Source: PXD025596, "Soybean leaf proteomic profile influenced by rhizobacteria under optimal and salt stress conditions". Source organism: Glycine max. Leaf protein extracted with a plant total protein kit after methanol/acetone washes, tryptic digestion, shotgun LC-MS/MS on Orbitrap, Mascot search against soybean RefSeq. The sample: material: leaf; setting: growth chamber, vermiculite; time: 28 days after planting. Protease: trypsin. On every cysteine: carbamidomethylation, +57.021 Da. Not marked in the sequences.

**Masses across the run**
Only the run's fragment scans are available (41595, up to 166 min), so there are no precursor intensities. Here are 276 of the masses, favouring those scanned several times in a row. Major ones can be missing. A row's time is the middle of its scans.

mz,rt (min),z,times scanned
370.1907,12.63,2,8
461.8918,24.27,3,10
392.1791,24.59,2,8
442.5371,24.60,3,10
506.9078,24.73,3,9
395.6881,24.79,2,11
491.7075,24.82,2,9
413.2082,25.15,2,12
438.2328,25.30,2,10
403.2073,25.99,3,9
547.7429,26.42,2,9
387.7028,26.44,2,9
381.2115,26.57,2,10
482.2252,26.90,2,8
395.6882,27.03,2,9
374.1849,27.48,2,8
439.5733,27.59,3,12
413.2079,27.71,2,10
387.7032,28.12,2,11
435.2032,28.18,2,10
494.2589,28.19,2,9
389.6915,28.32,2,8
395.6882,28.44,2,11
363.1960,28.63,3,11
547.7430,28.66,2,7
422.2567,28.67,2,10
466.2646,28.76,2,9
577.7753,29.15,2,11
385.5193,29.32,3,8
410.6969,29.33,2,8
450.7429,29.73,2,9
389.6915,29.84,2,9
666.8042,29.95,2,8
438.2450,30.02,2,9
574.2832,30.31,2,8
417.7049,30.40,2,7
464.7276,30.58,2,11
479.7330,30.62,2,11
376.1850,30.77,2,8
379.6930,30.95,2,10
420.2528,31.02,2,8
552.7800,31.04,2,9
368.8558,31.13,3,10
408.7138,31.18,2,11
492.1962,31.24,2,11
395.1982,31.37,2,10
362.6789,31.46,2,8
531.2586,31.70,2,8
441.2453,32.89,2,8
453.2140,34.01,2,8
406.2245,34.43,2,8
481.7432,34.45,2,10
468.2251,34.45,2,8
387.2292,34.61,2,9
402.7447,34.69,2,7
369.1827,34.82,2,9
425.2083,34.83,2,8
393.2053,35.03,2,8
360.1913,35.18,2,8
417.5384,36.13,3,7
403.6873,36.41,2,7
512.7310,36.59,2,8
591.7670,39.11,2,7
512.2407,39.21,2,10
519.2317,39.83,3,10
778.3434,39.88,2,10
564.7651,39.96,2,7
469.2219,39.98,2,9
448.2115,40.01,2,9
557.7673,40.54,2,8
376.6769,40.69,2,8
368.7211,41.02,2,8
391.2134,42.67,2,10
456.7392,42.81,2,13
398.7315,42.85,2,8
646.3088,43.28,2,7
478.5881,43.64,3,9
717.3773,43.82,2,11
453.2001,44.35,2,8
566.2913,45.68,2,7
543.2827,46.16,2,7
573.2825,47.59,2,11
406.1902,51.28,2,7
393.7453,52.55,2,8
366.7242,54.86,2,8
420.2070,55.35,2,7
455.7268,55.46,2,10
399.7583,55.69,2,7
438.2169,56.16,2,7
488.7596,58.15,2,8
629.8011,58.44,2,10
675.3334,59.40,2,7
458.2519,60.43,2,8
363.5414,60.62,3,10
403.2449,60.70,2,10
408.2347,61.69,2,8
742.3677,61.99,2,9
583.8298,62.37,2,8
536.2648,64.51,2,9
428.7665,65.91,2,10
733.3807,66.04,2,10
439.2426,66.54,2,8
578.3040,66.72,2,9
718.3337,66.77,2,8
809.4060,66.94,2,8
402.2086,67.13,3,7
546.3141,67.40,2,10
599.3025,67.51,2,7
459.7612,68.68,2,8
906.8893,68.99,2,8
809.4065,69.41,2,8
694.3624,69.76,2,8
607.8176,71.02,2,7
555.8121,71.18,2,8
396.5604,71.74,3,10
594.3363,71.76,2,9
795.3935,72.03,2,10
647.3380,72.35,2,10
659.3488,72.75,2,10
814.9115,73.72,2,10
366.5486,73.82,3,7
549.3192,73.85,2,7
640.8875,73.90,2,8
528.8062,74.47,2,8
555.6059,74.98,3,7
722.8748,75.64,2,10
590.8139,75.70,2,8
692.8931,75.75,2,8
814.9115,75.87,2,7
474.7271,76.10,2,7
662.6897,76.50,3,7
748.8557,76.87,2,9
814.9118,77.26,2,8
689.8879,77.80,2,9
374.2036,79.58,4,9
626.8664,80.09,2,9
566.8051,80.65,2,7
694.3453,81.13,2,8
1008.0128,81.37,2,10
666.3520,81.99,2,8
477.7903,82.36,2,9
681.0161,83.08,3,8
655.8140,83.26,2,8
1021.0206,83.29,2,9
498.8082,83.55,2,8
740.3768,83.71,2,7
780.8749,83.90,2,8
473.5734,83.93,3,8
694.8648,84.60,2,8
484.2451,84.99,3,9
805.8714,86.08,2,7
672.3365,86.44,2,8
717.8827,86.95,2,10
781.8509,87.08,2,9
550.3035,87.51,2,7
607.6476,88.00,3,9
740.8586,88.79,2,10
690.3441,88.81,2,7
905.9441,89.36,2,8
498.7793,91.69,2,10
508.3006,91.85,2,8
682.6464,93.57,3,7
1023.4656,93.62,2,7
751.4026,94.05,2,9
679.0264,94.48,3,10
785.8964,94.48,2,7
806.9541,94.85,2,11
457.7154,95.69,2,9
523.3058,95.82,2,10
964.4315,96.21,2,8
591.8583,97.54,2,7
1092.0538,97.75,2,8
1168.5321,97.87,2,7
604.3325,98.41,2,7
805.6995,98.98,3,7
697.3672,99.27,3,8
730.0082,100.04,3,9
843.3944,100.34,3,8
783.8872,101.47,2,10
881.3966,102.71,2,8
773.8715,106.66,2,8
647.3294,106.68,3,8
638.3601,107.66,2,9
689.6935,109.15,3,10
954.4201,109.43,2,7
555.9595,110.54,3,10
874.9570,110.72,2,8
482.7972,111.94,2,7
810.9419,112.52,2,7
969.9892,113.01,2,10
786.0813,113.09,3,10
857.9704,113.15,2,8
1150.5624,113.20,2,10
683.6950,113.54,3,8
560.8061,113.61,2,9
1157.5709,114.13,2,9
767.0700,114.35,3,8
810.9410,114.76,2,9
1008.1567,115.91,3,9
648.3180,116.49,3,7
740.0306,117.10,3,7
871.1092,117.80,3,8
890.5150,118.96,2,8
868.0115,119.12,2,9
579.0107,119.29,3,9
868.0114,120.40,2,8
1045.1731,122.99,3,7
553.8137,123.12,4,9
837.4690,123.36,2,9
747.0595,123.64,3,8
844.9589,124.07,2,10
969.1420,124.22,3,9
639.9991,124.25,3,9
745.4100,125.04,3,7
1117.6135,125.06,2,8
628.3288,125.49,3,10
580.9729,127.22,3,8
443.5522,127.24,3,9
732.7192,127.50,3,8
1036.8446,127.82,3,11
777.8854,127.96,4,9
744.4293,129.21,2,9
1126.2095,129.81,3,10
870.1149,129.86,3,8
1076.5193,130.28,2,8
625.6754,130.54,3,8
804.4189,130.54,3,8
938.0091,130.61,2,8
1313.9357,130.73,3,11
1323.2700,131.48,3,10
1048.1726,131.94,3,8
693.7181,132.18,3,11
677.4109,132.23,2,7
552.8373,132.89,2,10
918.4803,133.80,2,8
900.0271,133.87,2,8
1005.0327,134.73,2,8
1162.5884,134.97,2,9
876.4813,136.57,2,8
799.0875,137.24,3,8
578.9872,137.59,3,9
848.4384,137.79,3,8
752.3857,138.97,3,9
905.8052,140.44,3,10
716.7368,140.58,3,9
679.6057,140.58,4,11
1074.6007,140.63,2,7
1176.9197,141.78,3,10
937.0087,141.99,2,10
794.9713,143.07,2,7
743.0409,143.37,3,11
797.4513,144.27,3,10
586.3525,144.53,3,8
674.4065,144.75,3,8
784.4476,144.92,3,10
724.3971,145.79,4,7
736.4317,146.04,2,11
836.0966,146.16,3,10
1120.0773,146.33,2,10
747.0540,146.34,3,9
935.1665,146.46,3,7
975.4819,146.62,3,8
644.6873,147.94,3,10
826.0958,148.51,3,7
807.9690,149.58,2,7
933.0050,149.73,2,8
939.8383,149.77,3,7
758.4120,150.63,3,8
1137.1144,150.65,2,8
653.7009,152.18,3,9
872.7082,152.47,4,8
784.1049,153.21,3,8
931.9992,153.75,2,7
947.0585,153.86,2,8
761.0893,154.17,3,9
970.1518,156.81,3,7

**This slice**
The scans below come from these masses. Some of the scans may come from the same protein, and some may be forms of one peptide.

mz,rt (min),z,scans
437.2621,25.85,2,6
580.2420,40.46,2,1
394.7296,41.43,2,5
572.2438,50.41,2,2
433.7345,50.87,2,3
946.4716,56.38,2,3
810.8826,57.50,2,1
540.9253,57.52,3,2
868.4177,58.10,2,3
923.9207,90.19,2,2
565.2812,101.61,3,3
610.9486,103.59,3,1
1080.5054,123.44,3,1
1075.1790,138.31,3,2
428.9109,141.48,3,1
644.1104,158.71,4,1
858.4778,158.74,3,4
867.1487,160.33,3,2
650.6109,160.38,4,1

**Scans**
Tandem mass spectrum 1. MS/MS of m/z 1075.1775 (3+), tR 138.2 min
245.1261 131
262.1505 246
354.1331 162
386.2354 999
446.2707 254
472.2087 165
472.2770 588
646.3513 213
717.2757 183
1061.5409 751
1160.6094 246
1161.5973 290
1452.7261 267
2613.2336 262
Peak assignments: y2-NH3 at 245.1261, y2 at 262.1505, y4 at 446.2707, y6 at 646.3513, y10 at 1061.5409, y11 at 1160.6094, y13 at 1452.7261
Call: EVEDSELADVAAVSAGNNYEVGNMIAEALSR
Assignment confidence: 60%
Alternatives: none found
Protein: RuBisCO large subunit-binding protein subunit beta, chloroplastic (LOC100777674, A0A0R0IU60), if the peptide is right

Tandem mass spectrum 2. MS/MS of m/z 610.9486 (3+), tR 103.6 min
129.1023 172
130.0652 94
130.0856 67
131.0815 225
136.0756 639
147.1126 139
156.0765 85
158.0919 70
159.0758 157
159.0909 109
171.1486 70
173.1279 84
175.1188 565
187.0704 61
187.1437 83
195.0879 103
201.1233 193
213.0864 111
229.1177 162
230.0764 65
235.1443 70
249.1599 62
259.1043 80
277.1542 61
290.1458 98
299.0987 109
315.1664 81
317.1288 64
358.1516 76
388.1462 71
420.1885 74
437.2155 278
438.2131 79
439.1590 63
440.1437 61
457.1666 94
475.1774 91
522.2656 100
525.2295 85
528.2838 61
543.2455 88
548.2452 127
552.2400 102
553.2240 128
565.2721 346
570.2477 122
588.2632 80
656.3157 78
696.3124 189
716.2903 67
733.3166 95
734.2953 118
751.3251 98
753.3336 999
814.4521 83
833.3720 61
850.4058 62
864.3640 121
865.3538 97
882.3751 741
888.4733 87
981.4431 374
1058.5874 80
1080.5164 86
Peak assignments: a2 at 131.0815, imm Y at 136.0756, y1-NH3 at 158.0919, b2 at 159.0758, SL-CO internal at 173.1279, y1 at 175.1188, AD internal at 187.0704, SL internal at 201.1233, VE internal at 229.1177, DN internal at 230.0764, LY-CO internal at 249.1599, LY internal at 277.1542, y2 at 290.1458, NSL internal at 315.1664, GMQ internal at 317.1288, b4 at 388.1462, y3-NH3 at 420.1885, y3 at 437.2155, b5-H2O at 457.1666, b5 at 475.1774, y4-NH3 at 548.2452, y4 at 565.2721, b6-H2O at 570.2477, b6 at 588.2632, y5 at 696.3124, b7-H2O at 733.3166, b7-NH3 at 734.2953, b7 at 751.3251, y6 at 753.3336, b8-NH3 at 833.3720, y7-H2O at 864.3640, y7-NH3 at 865.3538, y7 at 882.3751, y8 at 981.4431, y9 at 1080.5164
Call: SADNSLYVVEGMQFDR
Assignment confidence: 99%
Alternatives: none found
Protein: RuBisCO large subunit-binding protein subunit beta, chloroplastic (LOC100777674, A0A0R0IU60)

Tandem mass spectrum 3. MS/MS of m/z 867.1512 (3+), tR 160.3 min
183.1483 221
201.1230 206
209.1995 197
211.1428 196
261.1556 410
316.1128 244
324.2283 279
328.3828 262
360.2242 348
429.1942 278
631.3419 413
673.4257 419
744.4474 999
Peak assignments: PI-CO internal at 183.1483, PI internal at 211.1428, y2 at 261.1556, AED internal at 316.1128, PIL internal at 324.2283, y3 at 360.2242, b6 at 631.3419, y6 at 673.4257
Call: SGYPILIIAEDIEQEALATLVVNK
Assignment confidence: 60%
Alternatives: none found
Protein: a variant or close relative of RuBisCO large subunit-binding protein subunit beta, chloroplastic (LOC100777674, A0A0R0IU60), if the peptide is right

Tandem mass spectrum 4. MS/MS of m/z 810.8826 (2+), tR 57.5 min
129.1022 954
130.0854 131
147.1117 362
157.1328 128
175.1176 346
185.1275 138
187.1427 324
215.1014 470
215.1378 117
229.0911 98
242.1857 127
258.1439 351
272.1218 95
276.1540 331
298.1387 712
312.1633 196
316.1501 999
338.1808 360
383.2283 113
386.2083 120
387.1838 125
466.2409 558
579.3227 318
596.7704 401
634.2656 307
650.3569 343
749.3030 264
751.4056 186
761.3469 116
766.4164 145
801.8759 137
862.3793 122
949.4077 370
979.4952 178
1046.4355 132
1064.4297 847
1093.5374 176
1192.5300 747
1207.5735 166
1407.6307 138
Peak assignments: y1-H2O at 129.1022, y1-NH3 at 130.0854, y1 at 147.1117, TI-CO internal at 187.1427, b2 at 215.1014, TI internal at 215.1378, IK internal at 242.1857, y2-H2O at 258.1439, y2 at 276.1540, b3-H2O at 298.1387, b3 at 316.1501, y3-H2O at 387.1838, y10 2+ at 596.7704, y5 at 634.2656, y6 at 749.3030, y13 2+ at 761.3469, precursor-H2O 2+ at 801.8759, y7 at 862.3793, y8 at 949.4077, y9-H2O at 1046.4355, y9 at 1064.4297, y10 at 1192.5300
Call: VDTIKDSLDNDEEK
Assignment confidence: 99%
Alternatives: none found
Protein: a variant or close relative of RuBisCO large subunit-binding protein subunit beta, chloroplastic (LOC100777674, A0A0R0IU60)

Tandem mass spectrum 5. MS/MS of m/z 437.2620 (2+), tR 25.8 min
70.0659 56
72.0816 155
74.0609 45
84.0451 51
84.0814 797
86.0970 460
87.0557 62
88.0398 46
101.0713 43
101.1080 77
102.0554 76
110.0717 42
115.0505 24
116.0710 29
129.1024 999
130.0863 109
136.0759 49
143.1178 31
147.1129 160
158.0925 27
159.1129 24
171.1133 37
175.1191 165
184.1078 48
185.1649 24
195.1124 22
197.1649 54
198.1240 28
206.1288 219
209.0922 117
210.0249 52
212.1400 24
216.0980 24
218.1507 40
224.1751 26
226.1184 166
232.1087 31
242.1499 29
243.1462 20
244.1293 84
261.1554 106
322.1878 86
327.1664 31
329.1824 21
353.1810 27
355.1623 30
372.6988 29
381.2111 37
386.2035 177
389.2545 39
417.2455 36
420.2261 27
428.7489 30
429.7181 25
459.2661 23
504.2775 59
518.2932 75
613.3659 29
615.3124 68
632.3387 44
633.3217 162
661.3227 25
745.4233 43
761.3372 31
Peak assignments: imm V at 72.0816, imm Q-NH3 at 84.0451, imm K-NH3 at 84.0814, imm L/I at 86.0970, imm N at 87.0557, imm Q at 101.0713, a1 at 101.1080, y1-H2O at 129.1024, y1-NH3 at 130.0863, y1 at 147.1129, b2-H2O at 224.1751, y2-H2O at 243.1462, y2-NH3 at 244.1293, y2 at 261.1554, LQS internal at 329.1824, LQSG internal at 386.2035, y4 at 417.2455, precursor-NH3 2+ at 428.7489, y5 at 504.2775, b6 at 613.3659, y6-NH3 at 615.3124, y6 at 632.3387, y7 at 745.4233
Call: KLQSGVNK
Assignment confidence: 99%
Alternatives: none found
Protein: RuBisCO large subunit-binding protein subunit beta, chloroplastic (LOC100777674, A0A0R0IU60)

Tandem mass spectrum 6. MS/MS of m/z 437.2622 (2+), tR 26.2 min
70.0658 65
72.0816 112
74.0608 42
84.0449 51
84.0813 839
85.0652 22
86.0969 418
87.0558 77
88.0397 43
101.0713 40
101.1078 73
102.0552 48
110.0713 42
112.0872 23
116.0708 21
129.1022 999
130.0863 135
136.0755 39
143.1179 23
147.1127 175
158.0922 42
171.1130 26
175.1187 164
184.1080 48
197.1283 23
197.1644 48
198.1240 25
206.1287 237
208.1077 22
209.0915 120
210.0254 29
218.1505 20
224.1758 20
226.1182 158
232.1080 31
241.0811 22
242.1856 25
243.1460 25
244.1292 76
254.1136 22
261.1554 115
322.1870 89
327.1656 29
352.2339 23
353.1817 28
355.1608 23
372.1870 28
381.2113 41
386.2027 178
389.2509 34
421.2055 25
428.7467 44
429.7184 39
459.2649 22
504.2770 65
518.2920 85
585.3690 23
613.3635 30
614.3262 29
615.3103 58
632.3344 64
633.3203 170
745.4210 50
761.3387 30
The same precursor as scan 5 and at about the same time. Shared peaks include that scan's b6, y1, y2, y5, y6 and y7.
Peak assignments: imm V at 72.0816, imm Q-NH3 at 84.0449, imm K-NH3 at 84.0813, imm L/I at 86.0969, imm N at 87.0558, imm Q at 101.0713, a1 at 101.1078, y1-H2O at 129.1022, y1-NH3 at 130.0863, y1 at 147.1127, b2-H2O at 224.1758, b2 at 242.1856, y2-H2O at 243.1460, y2-NH3 at 244.1292, y2 at 261.1554, b3-H2O at 352.2339, QSGV internal at 372.1870, LQSG internal at 386.2027, precursor-NH3 2+ at 428.7467, y5 at 504.2770, a6 at 585.3690, b6 at 613.3635, y6-H2O at 614.3262, y6-NH3 at 615.3103, y6 at 632.3344, y7 at 745.4210
Call: KLQSGVNK
Assignment confidence: 99%
Alternatives: none found
Protein: RuBisCO large subunit-binding protein subunit beta, chloroplastic (LOC100777674, A0A0R0IU60)

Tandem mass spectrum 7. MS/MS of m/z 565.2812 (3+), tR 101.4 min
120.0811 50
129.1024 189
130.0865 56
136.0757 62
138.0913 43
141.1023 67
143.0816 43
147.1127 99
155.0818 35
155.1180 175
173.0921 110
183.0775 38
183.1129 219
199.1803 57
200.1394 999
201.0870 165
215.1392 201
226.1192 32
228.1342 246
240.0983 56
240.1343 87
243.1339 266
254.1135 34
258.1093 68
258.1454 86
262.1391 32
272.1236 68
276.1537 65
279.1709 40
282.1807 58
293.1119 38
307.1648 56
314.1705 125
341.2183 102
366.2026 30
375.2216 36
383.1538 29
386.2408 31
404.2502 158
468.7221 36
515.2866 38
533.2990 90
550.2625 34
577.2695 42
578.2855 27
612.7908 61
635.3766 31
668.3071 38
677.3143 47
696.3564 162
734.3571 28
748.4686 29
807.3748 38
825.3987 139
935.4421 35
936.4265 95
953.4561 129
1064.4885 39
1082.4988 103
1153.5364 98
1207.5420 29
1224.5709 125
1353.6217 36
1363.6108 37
Peak assignments: y1-H2O at 129.1024, y1-NH3 at 130.0865, imm Y at 136.0757, AA internal at 143.0816, y1 at 147.1127, EA-CO internal at 173.0921, EA-H2O internal at 183.0775, a2 at 200.1394, EA internal at 201.0870, IE-CO internal at 215.1392, b2 at 228.1342, EQ-H2O internal at 240.0983, IE internal at 243.1339, EAA-H2O internal at 254.1135, EQ internal at 258.1093, y2-H2O at 258.1454, EAA internal at 272.1236, y2 at 276.1537, EY internal at 293.1119, IEA internal at 314.1705, b3 at 341.2183, y3-H2O at 386.2408, y3 at 404.2502, y7-NH3 2+ at 468.7221, y4-H2O at 515.2866, y9 2+ at 577.2695, y10 2+ at 612.7908, y11-H2O 2+ at 668.3071, y11 2+ at 677.3143, y5 at 696.3564, y6 at 825.3987, y7-H2O at 935.4421, y7-NH3 at 936.4265, y7 at 953.4561, y8-H2O at 1064.4885, y8 at 1082.4988, y9 at 1153.5364, y10-NH3 at 1207.5420, y10 at 1224.5709, y11 at 1353.6217
Call: NLIEAAEQEYEKEK
Assignment confidence: 99%
Alternatives: none found
Protein: RuBisCO large subunit-binding protein subunit beta, chloroplastic (LOC100777674, A0A0R0IU60)

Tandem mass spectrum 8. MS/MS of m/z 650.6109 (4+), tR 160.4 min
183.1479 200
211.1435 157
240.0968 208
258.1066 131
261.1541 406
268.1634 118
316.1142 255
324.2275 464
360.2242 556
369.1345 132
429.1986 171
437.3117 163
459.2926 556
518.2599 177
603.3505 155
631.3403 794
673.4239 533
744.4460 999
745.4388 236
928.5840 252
Peak assignments: PI-CO internal at 183.1479, PI internal at 211.1435, EQ-H2O internal at 240.0968, EQ internal at 258.1066, y2 at 261.1541, AED internal at 316.1142, PIL internal at 324.2275, y3 at 360.2242, IAED internal at 429.1986, PILI internal at 437.3117, y4 at 459.2926, b5 at 518.2599, a6 at 603.3505, b6 at 631.3403, y6 at 673.4239, y9 at 928.5840
Call: SGYPILIIAEDIEQEALATLVVNK
Assignment confidence: 90%
Alternatives: none found
Protein: a variant or close relative of RuBisCO large subunit-binding protein subunit beta, chloroplastic (LOC100777674, A0A0R0IU60)

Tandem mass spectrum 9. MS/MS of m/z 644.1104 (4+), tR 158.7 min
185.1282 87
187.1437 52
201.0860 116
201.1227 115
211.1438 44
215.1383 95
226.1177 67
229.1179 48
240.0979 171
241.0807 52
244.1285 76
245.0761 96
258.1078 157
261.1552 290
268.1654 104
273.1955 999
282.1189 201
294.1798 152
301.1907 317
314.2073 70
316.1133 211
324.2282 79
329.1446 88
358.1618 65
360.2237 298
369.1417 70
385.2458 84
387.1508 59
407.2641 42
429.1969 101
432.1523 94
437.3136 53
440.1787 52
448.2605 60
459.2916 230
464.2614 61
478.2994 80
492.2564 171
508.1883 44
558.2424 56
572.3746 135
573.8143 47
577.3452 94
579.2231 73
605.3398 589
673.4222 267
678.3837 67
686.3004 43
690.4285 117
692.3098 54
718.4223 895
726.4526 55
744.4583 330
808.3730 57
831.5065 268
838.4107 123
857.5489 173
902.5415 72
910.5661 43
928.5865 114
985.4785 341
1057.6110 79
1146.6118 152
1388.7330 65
Peak assignments: IA internal at 185.1282, TL-CO internal at 187.1437, AE internal at 201.0860, DI-CO internal at 201.1227, PI internal at 211.1438, TL internal at 215.1383, DI internal at 229.1179, EQ-H2O internal at 240.0979, y2-NH3 at 244.1285, ED internal at 245.0761, EQ internal at 258.1078, y2 at 261.1552, b3 at 282.1189, TLV internal at 314.2073, AED internal at 316.1133, PIL internal at 324.2282, QEA internal at 329.1446, EDI internal at 358.1618, y3 at 360.2237, EQE-H2O internal at 369.1417, ATLV internal at 385.2458, EQE internal at 387.1508, IAED internal at 429.1969, PILI internal at 437.3136, y4 at 459.2916, a5 at 464.2614, b5 at 492.2564, y5 at 572.3746, b11 2+ at 573.8143, a6 at 577.3452, b6 at 605.3398, y6 at 673.4222, a7 at 690.4285, b7 at 718.4223, y7-H2O at 726.4526, y7 at 744.4583, b8 at 831.5065, y8 at 857.5489, b9 at 902.5415, y9-H2O at 910.5661, y9 at 928.5865, b11 at 1146.6118, b13 at 1388.7330
Call: SGHPILIIAEDIEQEALATLVVNK
Assignment confidence: 99%
Alternatives: none found
Protein: RuBisCO large subunit-binding protein subunit beta, chloroplastic (LOC100777674, A0A0R0IU60)

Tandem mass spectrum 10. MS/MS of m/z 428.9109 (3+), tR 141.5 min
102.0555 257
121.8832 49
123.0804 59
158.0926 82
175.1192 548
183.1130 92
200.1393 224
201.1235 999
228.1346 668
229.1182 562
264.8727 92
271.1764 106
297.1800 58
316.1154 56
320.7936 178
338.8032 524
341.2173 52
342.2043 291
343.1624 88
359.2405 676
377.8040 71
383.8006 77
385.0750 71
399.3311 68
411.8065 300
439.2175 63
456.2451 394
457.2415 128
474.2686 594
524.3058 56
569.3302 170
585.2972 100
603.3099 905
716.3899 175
Peak assignments: imm E at 102.0555, y1-NH3 at 158.0926, y1 at 175.1192, IN-CO internal at 200.1393, a2 at 201.1235, IN internal at 228.1346, b2 at 229.1182, y2-NH3 at 271.1764, EDA internal at 316.1154, LIN internal at 341.2173, b3 at 342.2043, y3 at 359.2405, b4-NH3 at 439.2175, b4 at 456.2451, y4-NH3 at 457.2415, y4 at 474.2686, b5 at 569.3302, y5-H2O at 585.2972, y5 at 603.3099, y6 at 716.3899
Call: DLINILEDAIR
Assignment confidence: 99%
Alternatives: none found
Protein: RuBisCO large subunit-binding protein subunit beta, chloroplastic (LOC100777674, A0A0R0IU60)

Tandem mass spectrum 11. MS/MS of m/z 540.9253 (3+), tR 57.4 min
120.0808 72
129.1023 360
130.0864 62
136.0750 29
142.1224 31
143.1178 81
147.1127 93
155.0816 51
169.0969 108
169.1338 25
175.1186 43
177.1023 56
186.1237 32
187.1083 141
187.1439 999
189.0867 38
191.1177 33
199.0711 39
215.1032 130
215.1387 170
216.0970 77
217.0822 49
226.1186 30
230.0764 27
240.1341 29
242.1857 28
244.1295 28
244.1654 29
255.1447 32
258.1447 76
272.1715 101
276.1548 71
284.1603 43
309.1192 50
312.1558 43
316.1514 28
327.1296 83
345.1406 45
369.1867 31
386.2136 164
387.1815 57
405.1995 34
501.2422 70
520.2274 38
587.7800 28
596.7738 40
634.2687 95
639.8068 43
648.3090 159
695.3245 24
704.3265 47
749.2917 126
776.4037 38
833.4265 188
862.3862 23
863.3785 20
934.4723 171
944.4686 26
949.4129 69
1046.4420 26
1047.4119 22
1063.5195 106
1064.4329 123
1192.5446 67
The same neutral mass as scan 4, in a different charge state and at about the same time. Shared peaks include scan 4's y2, y5, y6, y7, y8, y9, y10 and y10 2+.
Peak assignments: y1-H2O at 129.1023, y1-NH3 at 130.0864, y1 at 147.1127, a2 at 187.1083, b2 at 215.1032, y2-H2O at 258.1447, y2 at 276.1548, y5-NH3 2+ at 309.1192, b3 at 316.1514, y3-H2O at 387.1815, y3 at 405.1995, y4 at 520.2274, y10 2+ at 596.7738, y5 at 634.2687, y12-NH3 2+ at 695.3245, y6 at 749.2917, y7 at 862.3862, y8 at 949.4129, y9-H2O at 1046.4420, y9-NH3 at 1047.4119, y9 at 1064.4329, y10 at 1192.5446
Call: VDTIKDSLDNDEEK
Assignment confidence: 99%
Alternatives: none found
Protein: a variant or close relative of RuBisCO large subunit-binding protein subunit beta, chloroplastic (LOC100777674, A0A0R0IU60)
Looks chimeric with: TLESQETGKFDNPR, 3+, precursor 541.26. Ions: y1 at 175.1186, b2 at 215.1387, y2 at 272.1715, y3 at 386.2136, y4 at 501.2422, y5 at 648.3090, y6 at 776.4037, y7 at 833.4265, y8 at 934.4723, y9 at 1063.5195

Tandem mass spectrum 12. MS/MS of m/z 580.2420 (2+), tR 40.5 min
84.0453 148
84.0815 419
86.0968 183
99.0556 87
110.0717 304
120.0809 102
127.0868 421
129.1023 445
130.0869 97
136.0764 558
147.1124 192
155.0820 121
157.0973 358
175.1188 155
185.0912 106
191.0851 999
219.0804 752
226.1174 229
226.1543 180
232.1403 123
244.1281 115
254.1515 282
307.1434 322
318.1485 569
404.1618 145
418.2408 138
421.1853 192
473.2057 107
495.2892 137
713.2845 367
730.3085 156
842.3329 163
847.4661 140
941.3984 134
Peak assignments: imm E-H2O at 84.0453, imm K-NH3 at 84.0815, y1-H2O at 129.1023, y1-NH3 at 130.0869, imm Y at 136.0764, y1 at 147.1124, b2-CH4SO at 155.0820, a2 at 191.0851, b2 at 219.0804, b3-CH4SO at 254.1515, y2 at 307.1434, b3 at 318.1485, y3-NH3 at 404.1618, y3 at 421.1853, y5 at 713.2845, y6 at 842.3329, y7 at 941.3984
Call: M(ox)AVEYENCK
Assignment confidence: 99%
Alternatives: none found
Protein: RuBisCO large subunit-binding protein subunit beta, chloroplastic (LOC100777674, A0A0R0IU60)

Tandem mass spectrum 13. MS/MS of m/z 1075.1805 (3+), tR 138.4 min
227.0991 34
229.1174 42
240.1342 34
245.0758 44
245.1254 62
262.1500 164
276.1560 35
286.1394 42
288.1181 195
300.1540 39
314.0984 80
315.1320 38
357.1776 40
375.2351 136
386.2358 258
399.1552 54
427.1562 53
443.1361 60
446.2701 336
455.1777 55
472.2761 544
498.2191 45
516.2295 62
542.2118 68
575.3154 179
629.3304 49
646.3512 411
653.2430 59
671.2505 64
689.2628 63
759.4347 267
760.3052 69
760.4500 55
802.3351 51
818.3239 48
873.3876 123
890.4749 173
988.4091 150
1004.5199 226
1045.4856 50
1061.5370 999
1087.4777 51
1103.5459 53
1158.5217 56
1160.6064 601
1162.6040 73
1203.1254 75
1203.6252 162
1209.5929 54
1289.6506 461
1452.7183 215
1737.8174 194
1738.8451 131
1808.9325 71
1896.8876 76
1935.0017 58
Peak assignments: b2 at 229.1174, ED internal at 245.0758, y2-NH3 at 245.1254, y2 at 262.1500, ADV internal at 286.1394, LAD internal at 300.1540, ADVA internal at 357.1776, y3 at 375.2351, y4 at 446.2701, b4-H2O at 455.1777, b5-H2O at 542.2118, y5 at 575.3154, y6-NH3 at 629.3304, y6 at 646.3512, b6-H2O at 671.2505, b6 at 689.2628, y7 at 759.4347, b7 at 802.3351, b8 at 873.3876, y8 at 890.4749, b9 at 988.4091, y9 at 1004.5199, y10 at 1061.5370, b10 at 1087.4777, b11 at 1158.5217, y11 at 1160.6064, y12 at 1289.6506, y13 at 1452.7183, y16 at 1737.8174
Call: EVEDSELADVAAVSAGNNYEVGNMIAEALSR
Assignment confidence: 90%
Alternatives: none found
Protein: RuBisCO large subunit-binding protein subunit beta, chloroplastic (LOC100777674, A0A0R0IU60)

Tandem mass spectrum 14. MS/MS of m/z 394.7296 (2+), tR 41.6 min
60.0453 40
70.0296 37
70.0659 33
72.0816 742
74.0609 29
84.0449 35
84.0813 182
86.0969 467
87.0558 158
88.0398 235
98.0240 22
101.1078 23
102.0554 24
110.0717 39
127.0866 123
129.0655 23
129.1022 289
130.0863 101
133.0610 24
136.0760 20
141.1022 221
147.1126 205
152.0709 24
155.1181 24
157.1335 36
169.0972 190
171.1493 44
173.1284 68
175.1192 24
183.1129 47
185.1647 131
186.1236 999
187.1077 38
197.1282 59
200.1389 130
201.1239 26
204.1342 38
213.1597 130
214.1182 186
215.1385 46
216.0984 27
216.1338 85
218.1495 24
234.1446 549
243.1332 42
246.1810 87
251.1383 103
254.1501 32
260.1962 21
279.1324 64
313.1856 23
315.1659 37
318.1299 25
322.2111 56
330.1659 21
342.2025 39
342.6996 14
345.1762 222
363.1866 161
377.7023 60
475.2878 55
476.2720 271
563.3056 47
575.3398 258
Peak assignments: imm S at 60.0453, imm V at 72.0816, imm E-H2O at 84.0449, imm K-NH3 at 84.0813, imm L/I at 86.0969, a1 at 87.0558, imm K at 101.1078, imm E at 102.0554, y1-H2O at 129.1022, y1-NH3 at 130.0863, y1 at 147.1126, VL-CO internal at 185.1647, a2 at 186.1236, VL internal at 213.1597, b2 at 214.1182, LE-CO internal at 215.1385, y2-H2O at 216.1338, y2 at 234.1446, LE internal at 243.1332, b3 at 313.1856, LES internal at 330.1659, VLE internal at 342.2025, y3-H2O at 345.1762, y3 at 363.1866, y4 at 476.2720, y5 at 575.3398
Call: NVVLESK
Assignment confidence: 98%
Alternatives: none found
Protein: RuBisCO large subunit-binding protein subunit beta, chloroplastic (LOC100777674, A0A0R0IU60)

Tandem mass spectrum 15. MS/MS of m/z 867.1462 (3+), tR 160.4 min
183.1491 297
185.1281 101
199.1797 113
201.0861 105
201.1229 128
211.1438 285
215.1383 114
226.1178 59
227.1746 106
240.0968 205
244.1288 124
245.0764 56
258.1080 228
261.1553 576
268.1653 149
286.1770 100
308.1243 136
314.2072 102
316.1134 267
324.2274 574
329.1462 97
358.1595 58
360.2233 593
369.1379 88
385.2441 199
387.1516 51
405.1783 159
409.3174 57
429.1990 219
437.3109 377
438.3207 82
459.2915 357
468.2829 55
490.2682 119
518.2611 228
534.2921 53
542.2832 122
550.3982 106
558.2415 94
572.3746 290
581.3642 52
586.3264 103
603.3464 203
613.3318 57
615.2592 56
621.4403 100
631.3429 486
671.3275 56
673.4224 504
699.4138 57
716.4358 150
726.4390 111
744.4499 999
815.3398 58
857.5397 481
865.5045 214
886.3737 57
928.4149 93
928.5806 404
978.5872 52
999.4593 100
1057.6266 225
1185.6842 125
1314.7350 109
The same neutral mass as scan 8, in a different charge state and at about the same time. The peaks in common include that scan's b5, b6, y2, y3, y4, y6 and y9.
Peak assignments: PI-CO internal at 183.1491, IA internal at 185.1281, IL-CO internal at 199.1797, AE internal at 201.0861, PI internal at 211.1438, TL internal at 215.1383, IL internal at 227.1746, EQ-H2O internal at 240.0968, y2-NH3 at 244.1288, ED internal at 245.0764, EQ internal at 258.1080, y2 at 261.1553, LAT-H2O internal at 268.1653, LAT internal at 286.1770, b3 at 308.1243, TLV internal at 314.2072, AED internal at 316.1134, PIL internal at 324.2274, QEA internal at 329.1462, EDI internal at 358.1595, y3 at 360.2233, EQE-H2O internal at 369.1379, ATLV internal at 385.2441, EQE internal at 387.1516, b4 at 405.1783, IAED internal at 429.1990, PILI internal at 437.3109, y4 at 459.2915, a5 at 490.2682, b5 at 518.2611, PILII internal at 550.3982, y5 at 572.3746, a6 at 603.3464, b6-H2O at 613.3318, b6 at 631.3429, y6 at 673.4224, y7-H2O at 726.4390, y7 at 744.4499, y8 at 857.5397, y9 at 928.5806, y10 at 1057.6266, y11 at 1185.6842, y12 at 1314.7350
Call: SGYPILIIAEDIEQEALATLVVNK
Assignment confidence: 99%
Alternatives: none found
Protein: a variant or close relative of RuBisCO large subunit-binding protein subunit beta, chloroplastic (LOC100777674, A0A0R0IU60)

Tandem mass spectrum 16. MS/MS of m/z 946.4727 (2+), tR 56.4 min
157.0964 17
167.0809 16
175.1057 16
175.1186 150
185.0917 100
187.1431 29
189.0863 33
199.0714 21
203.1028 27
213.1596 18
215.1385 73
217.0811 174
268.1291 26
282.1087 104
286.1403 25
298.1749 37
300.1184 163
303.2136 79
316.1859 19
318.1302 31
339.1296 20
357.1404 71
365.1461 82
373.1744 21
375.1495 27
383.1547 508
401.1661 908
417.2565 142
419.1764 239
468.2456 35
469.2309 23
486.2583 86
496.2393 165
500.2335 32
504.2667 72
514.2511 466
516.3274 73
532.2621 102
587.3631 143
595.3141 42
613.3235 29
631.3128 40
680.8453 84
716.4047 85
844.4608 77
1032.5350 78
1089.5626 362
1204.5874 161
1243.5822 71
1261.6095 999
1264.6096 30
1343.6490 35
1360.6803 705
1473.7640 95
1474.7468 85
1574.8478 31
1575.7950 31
Peak assignments: VG internal at 157.0964, TT-CO internal at 175.1057, y1 at 175.1186, TT-H2O internal at 185.0917, TI-CO internal at 187.1431, a2 at 189.0863, b2-H2O at 199.0714, TT internal at 203.1028, IV internal at 213.1596, TI internal at 215.1385, b2 at 217.0811, TTI-H2O internal at 298.1749, b3-H2O at 300.1184, y2 at 303.2136, TTI internal at 316.1859, b3 at 318.1302, b4-H2O at 401.1661, y3 at 417.2565, b4 at 419.1764, a5 at 504.2667, b5-H2O at 514.2511, y4 at 516.3274, b5 at 532.2621, y5 at 587.3631, b6-H2O at 613.3235, y12 2+ at 631.3128, y13 2+ at 680.8453, y6 at 716.4047, y7 at 844.4608, y9 at 1032.5350, y10 at 1089.5626, y11 at 1204.5874, y12 at 1261.6095, y13-NH3 at 1343.6490, y13 at 1360.6803, y14 at 1473.7640
Call: DTTTIVGDGSTQEAVNKR
Assignment confidence: 99%
Alternatives: none found
Protein: RuBisCO large subunit-binding protein subunit beta, chloroplastic (LOC100777674, A0A0R0IU60)

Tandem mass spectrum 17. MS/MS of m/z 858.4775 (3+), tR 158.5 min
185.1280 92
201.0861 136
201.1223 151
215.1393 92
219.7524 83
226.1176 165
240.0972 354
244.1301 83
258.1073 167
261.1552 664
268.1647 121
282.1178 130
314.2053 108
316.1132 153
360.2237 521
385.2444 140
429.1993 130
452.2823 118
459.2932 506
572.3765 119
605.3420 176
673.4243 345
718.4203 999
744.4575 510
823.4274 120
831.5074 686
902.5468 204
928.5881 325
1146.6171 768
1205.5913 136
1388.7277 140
Same neutral mass as scan 9, in a different charge state and at about the same time. Recurring here: that scan's b13, y2, y3, y4, y5, y6, y7 and y9.
Peak assignments: IA internal at 185.1280, AE internal at 201.0861, TL internal at 215.1393, EQ-H2O internal at 240.0972, y2-NH3 at 244.1301, EQ internal at 258.1073, y2 at 261.1552, b3 at 282.1178, TLV internal at 314.2053, AED internal at 316.1132, y3 at 360.2237, ATLV internal at 385.2444, IAED internal at 429.1993, y4 at 459.2932, y5 at 572.3765, b6 at 605.3420, y6 at 673.4243, b7 at 718.4203, y7 at 744.4575, b15 2+ at 823.4274, b8 at 831.5074, b9 at 902.5468, y9 at 928.5881, b11 at 1146.6171, b13 at 1388.7277
Call: SGHPILIIAEDIEQEALATLVVNK
Assignment confidence: 99%
Alternatives: none found
Protein: RuBisCO large subunit-binding protein subunit beta, chloroplastic (LOC100777674, A0A0R0IU60)

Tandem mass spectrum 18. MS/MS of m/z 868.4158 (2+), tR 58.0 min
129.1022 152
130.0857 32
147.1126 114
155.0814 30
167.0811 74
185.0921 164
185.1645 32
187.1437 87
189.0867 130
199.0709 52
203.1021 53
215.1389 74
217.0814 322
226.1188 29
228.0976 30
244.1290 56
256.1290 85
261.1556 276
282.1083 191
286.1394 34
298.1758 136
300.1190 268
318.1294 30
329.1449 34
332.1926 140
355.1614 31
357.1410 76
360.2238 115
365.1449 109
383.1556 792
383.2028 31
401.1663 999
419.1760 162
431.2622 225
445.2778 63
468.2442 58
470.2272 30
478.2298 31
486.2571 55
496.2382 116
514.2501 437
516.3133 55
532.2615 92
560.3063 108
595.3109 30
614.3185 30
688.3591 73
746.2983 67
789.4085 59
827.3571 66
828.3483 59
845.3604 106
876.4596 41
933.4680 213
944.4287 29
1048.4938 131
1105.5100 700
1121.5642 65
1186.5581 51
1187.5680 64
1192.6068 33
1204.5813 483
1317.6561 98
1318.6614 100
Relative to scan 16, this peptide measures about 156.11 Da lighter. Recurring here: that scan's b2, b3, b4 and b5. Moved by the same mass: scan 16's y4 to 360.2238 (y3 here), y10 to 933.4680 (y9 here), y12 to 1105.5100 (y11 here), y13 to 1204.5813 (y12 here), y14 to 1317.6561 (y13 here).
Peak assignments: y1-H2O at 129.1022, y1-NH3 at 130.0857, y1 at 147.1126, TT-H2O internal at 185.0921, TI-CO internal at 187.1437, a2 at 189.0867, b2-H2O at 199.0709, TT internal at 203.1021, TI internal at 215.1389, b2 at 217.0814, y2-NH3 at 244.1290, y2 at 261.1556, b3-H2O at 300.1190, b3 at 318.1294, QEA internal at 329.1449, y3 at 360.2238, b4-H2O at 401.1663, b4 at 419.1760, y4 at 431.2622, b5-H2O at 514.2501, b5 at 532.2615, y5 at 560.3063, b7 at 688.3591, y7 at 789.4085, y9 at 933.4680, y11 at 1105.5100, y12-H2O at 1186.5581, y12-NH3 at 1187.5680, y12 at 1204.5813, y13 at 1317.6561, y13 13C at 1318.6614
Call: DTTTIVGDGSTQEAVNK
Assignment confidence: 90%
Alternatives: none found
Protein: RuBisCO large subunit-binding protein subunit beta, chloroplastic (LOC100777674, A0A0R0IU60)
Looks chimeric with: LPGTSSANSSASSAALGQK, 2+, precursor 867.44. Ions: y3 at 332.1926, y4 at 445.2778, y5 at 516.3133, b7 at 614.3185

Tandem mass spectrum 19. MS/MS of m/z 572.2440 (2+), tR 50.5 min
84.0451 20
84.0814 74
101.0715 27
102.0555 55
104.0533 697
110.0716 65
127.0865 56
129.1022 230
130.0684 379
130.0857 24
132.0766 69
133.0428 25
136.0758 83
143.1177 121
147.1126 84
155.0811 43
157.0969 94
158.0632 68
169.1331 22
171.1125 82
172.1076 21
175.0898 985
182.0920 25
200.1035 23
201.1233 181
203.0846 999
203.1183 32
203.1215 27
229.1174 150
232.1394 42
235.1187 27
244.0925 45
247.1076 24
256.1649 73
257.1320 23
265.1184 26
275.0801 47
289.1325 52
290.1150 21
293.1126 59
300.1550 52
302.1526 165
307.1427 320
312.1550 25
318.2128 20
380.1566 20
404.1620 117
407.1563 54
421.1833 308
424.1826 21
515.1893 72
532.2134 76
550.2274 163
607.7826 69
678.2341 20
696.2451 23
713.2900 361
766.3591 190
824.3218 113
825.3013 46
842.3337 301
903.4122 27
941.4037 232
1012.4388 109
Compared with scan 12, this peptide measures about 16.00 Da lighter. The peaks in common include that scan's y1, y2, y3, y5, y6 and y7. Shifted by that mass: scan 12's b2 to 203.0846, b3 to 302.1526.
Peak assignments: imm E-H2O at 84.0451, imm K-NH3 at 84.0814, imm E at 102.0555, imm M at 104.0533, y1-H2O at 129.1022, y1-NH3 at 130.0857, imm C(cam) at 133.0428, imm Y at 136.0758, AV-CO internal at 143.1177, y1 at 147.1126, AV internal at 171.1125, a2 at 175.0898, VE-CO internal at 201.1233, b2 at 203.0846, VE internal at 229.1174, EN internal at 244.0925, EY-CO internal at 265.1184, NC internal at 275.0801, y2-H2O at 289.1325, y2-NH3 at 290.1150, EY internal at 293.1126, AVE internal at 300.1550, b3 at 302.1526, y2 at 307.1427, y3-NH3 at 404.1620, YEN internal at 407.1563, y3 at 421.1833, y4-H2O at 532.2134, y4 at 550.2274, y5 at 713.2900, y6-H2O at 824.3218, y6-NH3 at 825.3013, y6 at 842.3337, y7 at 941.4037, y8 at 1012.4388
Call: MAVEYENCK
Assignment confidence: 99%
Alternatives: none found
Protein: RuBisCO large subunit-binding protein subunit beta, chloroplastic (LOC100777674, A0A0R0IU60)

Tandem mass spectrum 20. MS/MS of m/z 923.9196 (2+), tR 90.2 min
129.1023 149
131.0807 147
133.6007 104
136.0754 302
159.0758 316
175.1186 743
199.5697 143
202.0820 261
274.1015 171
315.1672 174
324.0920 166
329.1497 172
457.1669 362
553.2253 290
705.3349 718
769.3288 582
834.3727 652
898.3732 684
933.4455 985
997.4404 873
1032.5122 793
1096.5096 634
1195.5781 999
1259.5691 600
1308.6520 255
Compared with scan 2, the neutral mass is about 16.00 Da heavier. Shared peaks include that scan's b2 and y1. Shifted by that mass: scan 2's y6 to 769.3288, y7 to 898.3732, y8 to 997.4404, y9 to 1096.5096.
Peak assignments: a2 at 131.0807, imm Y at 136.0754, b2 at 159.0758, y1 at 175.1186, NS internal at 202.0820, b3 at 274.1015, NSL internal at 315.1672, b5-H2O at 457.1669, y6-CH4SO at 705.3349, y6 at 769.3288, y7-CH4SO at 834.3727, y7 at 898.3732, y8-CH4SO at 933.4455, y8 at 997.4404, y9-CH4SO at 1032.5122, y9 at 1096.5096, y10-CH4SO at 1195.5781, y10 at 1259.5691, y11-CH4SO at 1308.6520
Call: SADNSLYVVEGM(ox)QFDR
Assignment confidence: 99%
Alternatives: none found
Protein: RuBisCO large subunit-binding protein subunit beta, chloroplastic (LOC100777674, A0A0R0IU60)

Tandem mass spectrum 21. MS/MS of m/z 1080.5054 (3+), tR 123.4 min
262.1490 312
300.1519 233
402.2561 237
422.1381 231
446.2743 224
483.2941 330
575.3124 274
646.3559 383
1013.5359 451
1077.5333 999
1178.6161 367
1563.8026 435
Against scan 13, the neutral mass is about 15.97 Da heavier. Recurring here: scan 13's y2, y4, y5 and y6. Moved by the same mass: scan 13's y10 to 1077.5333.
Peak assignments: y2 at 262.1490, y4 at 446.2743, y5 at 575.3124, y6 at 646.3559, y10-CH4SO at 1013.5359, y10 at 1077.5333
Call: EVEDSELADVAAVSAGNNYEVGNM(ox)IAEALSR
Assignment confidence: 60%
Alternatives: none found
Protein: RuBisCO large subunit-binding protein subunit beta, chloroplastic (LOC100777674, A0A0R0IU60), if the peptide is right

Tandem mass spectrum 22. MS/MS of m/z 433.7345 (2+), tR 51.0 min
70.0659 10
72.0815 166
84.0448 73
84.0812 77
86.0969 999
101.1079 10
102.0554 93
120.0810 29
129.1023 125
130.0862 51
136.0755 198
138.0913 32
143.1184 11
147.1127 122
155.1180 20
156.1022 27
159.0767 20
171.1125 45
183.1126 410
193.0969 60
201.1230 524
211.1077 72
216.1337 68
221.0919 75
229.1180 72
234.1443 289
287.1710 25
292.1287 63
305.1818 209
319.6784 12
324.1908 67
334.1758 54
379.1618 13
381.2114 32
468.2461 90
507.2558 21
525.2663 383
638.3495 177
Peak assignments: imm V at 72.0815, imm E-H2O at 84.0448, imm K-NH3 at 84.0812, imm L/I at 86.0969, imm K at 101.1079, a1 at 102.0554, y1-H2O at 129.1023, y1-NH3 at 130.0862, imm Y at 136.0755, LG-CO internal at 143.1184, y1 at 147.1127, AS internal at 159.0767, LG internal at 171.1125, GY-CO internal at 193.0969, a2 at 201.1230, b2-H2O at 211.1077, y2-H2O at 216.1337, GY internal at 221.0919, b2 at 229.1180, y2 at 234.1443, y3-H2O at 287.1710, GYA internal at 292.1287, y3 at 305.1818, y6 2+ at 319.6784, b3-H2O at 324.1908, LGY internal at 334.1758, GYAS internal at 379.1618, b4-H2O at 381.2114, y4 at 468.2461, y5-H2O at 507.2558, y5 at 525.2663, y6 at 638.3495
Call: EVLGYASK
Assignment confidence: 99%
Alternatives: none found
Protein: RuBisCO large subunit-binding protein subunit beta, chloroplastic (LOC100777674, A0A0R0IU60)

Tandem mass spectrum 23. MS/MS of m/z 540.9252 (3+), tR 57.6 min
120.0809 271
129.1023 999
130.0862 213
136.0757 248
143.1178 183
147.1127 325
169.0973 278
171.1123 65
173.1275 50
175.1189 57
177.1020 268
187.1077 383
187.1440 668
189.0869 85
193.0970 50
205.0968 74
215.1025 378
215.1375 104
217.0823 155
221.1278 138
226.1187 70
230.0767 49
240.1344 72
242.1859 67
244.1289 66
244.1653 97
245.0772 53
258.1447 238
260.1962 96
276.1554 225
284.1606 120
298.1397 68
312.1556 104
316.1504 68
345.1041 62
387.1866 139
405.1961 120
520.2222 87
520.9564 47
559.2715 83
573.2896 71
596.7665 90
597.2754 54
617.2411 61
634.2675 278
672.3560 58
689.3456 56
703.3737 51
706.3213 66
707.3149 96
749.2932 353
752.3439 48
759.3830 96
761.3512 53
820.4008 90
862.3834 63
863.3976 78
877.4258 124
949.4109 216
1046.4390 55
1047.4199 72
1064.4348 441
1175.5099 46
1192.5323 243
The same precursor as scan 11 and at about the same time. The peaks in common include that scan's y4, y5, y6, y7, y8, y9, y10 and y10 2+.
Peak assignments: y1-H2O at 129.1023, y1-NH3 at 130.0862, y1 at 147.1127, a2 at 187.1077, TI-CO internal at 187.1440, DT-CO internal at 189.0869, b2 at 215.1025, TI internal at 215.1375, DT internal at 217.0823, DN internal at 230.0767, IK internal at 242.1859, KD internal at 244.1289, DE internal at 245.0772, y2-H2O at 258.1447, y2 at 276.1554, b3-H2O at 298.1397, b3 at 316.1504, DND internal at 345.1041, y3-H2O at 387.1866, y3 at 405.1961, y4 at 520.2222, y10 2+ at 596.7665, y5-NH3 at 617.2411, y5 at 634.2675, b6 at 672.3560, y6 at 749.2932, y13-H2O 2+ at 752.3439, b7 at 759.3830, y13 2+ at 761.3512, y7 at 862.3834, y8 at 949.4109, y9-NH3 at 1047.4199, y9 at 1064.4348, y10-NH3 at 1175.5099, y10 at 1192.5323
Call: VDTIKDSLDNDEEK
Assignment confidence: 99%
Alternatives: none found
Protein: a variant or close relative of RuBisCO large subunit-binding protein subunit beta, chloroplastic (LOC100777674, A0A0R0IU60)

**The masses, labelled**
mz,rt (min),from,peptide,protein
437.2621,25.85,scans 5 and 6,KLQSGVNK,"RuBisCO large subunit-binding protein subunit beta, chloroplastic (A0A0R0IU60)"
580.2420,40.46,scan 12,M(ox)AVEYENCK,"RuBisCO large subunit-binding protein subunit beta, chloroplastic (A0A0R0IU60)"
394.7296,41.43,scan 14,NVVLESK,"RuBisCO large subunit-binding protein subunit beta, chloroplastic (A0A0R0IU60)"
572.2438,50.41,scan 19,MAVEYENCK,"RuBisCO large subunit-binding protein subunit beta, chloroplastic (A0A0R0IU60)"
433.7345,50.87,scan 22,EVLGYASK,"RuBisCO large subunit-binding protein subunit beta, chloroplastic (A0A0R0IU60)"
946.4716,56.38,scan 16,DTTTIVGDGSTQEAVNKR,"RuBisCO large subunit-binding protein subunit beta, chloroplastic (A0A0R0IU60)"
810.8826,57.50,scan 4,VDTIKDSLDNDEEK,"a variant or close relative of RuBisCO large subunit-binding protein subunit beta, chloroplastic (A0A0R0IU60)"
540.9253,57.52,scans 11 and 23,VDTIKDSLDNDEEK,"a variant or close relative of RuBisCO large subunit-binding protein subunit beta, chloroplastic (A0A0R0IU60)"
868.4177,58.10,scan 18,DTTTIVGDGSTQEAVNK,"RuBisCO large subunit-binding protein subunit beta, chloroplastic (A0A0R0IU60)"
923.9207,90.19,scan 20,SADNSLYVVEGM(ox)QFDR,"RuBisCO large subunit-binding protein subunit beta, chloroplastic (A0A0R0IU60)"
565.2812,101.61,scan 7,NLIEAAEQEYEKEK,"RuBisCO large subunit-binding protein subunit beta, chloroplastic (A0A0R0IU60)"
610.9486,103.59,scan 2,SADNSLYVVEGMQFDR,"RuBisCO large subunit-binding protein subunit beta, chloroplastic (A0A0R0IU60)"
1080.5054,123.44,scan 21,EVEDSELADVAAVSAGNNYEVGNM(ox)IAEALSR (uncertain),"RuBisCO large subunit-binding protein subunit beta, chloroplastic (A0A0R0IU60), if the peptide is right"
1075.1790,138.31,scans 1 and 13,EVEDSELADVAAVSAGNNYEVGNMIAEALSR,"RuBisCO large subunit-binding protein subunit beta, chloroplastic (A0A0R0IU60)"
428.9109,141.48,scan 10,DLINILEDAIR,"RuBisCO large subunit-binding protein subunit beta, chloroplastic (A0A0R0IU60)"
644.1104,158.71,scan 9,SGHPILIIAEDIEQEALATLVVNK,"RuBisCO large subunit-binding protein subunit beta, chloroplastic (A0A0R0IU60)"
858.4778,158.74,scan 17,SGHPILIIAEDIEQEALATLVVNK,"RuBisCO large subunit-binding protein subunit beta, chloroplastic (A0A0R0IU60)"
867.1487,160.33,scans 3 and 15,SGYPILIIAEDIEQEALATLVVNK,"a variant or close relative of RuBisCO large subunit-binding protein subunit beta, chloroplastic (A0A0R0IU60)"
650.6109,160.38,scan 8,SGYPILIIAEDIEQEALATLVVNK,"a variant or close relative of RuBisCO large subunit-binding protein subunit beta, chloroplastic (A0A0R0IU60)"

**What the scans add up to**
- Scans 2, 4, 5, 6, 7, 8, 9, 10, 11, 12, 13, 14, 15, 16, 17, 18, 19, 20, 22 and 23: 13 peptides of RuBisCO large subunit-binding protein subunit beta, chloroplastic (LOC100777674, A0A0R0IU60) or of its close relatives. Scans 1, 3 and 21 may belong here too.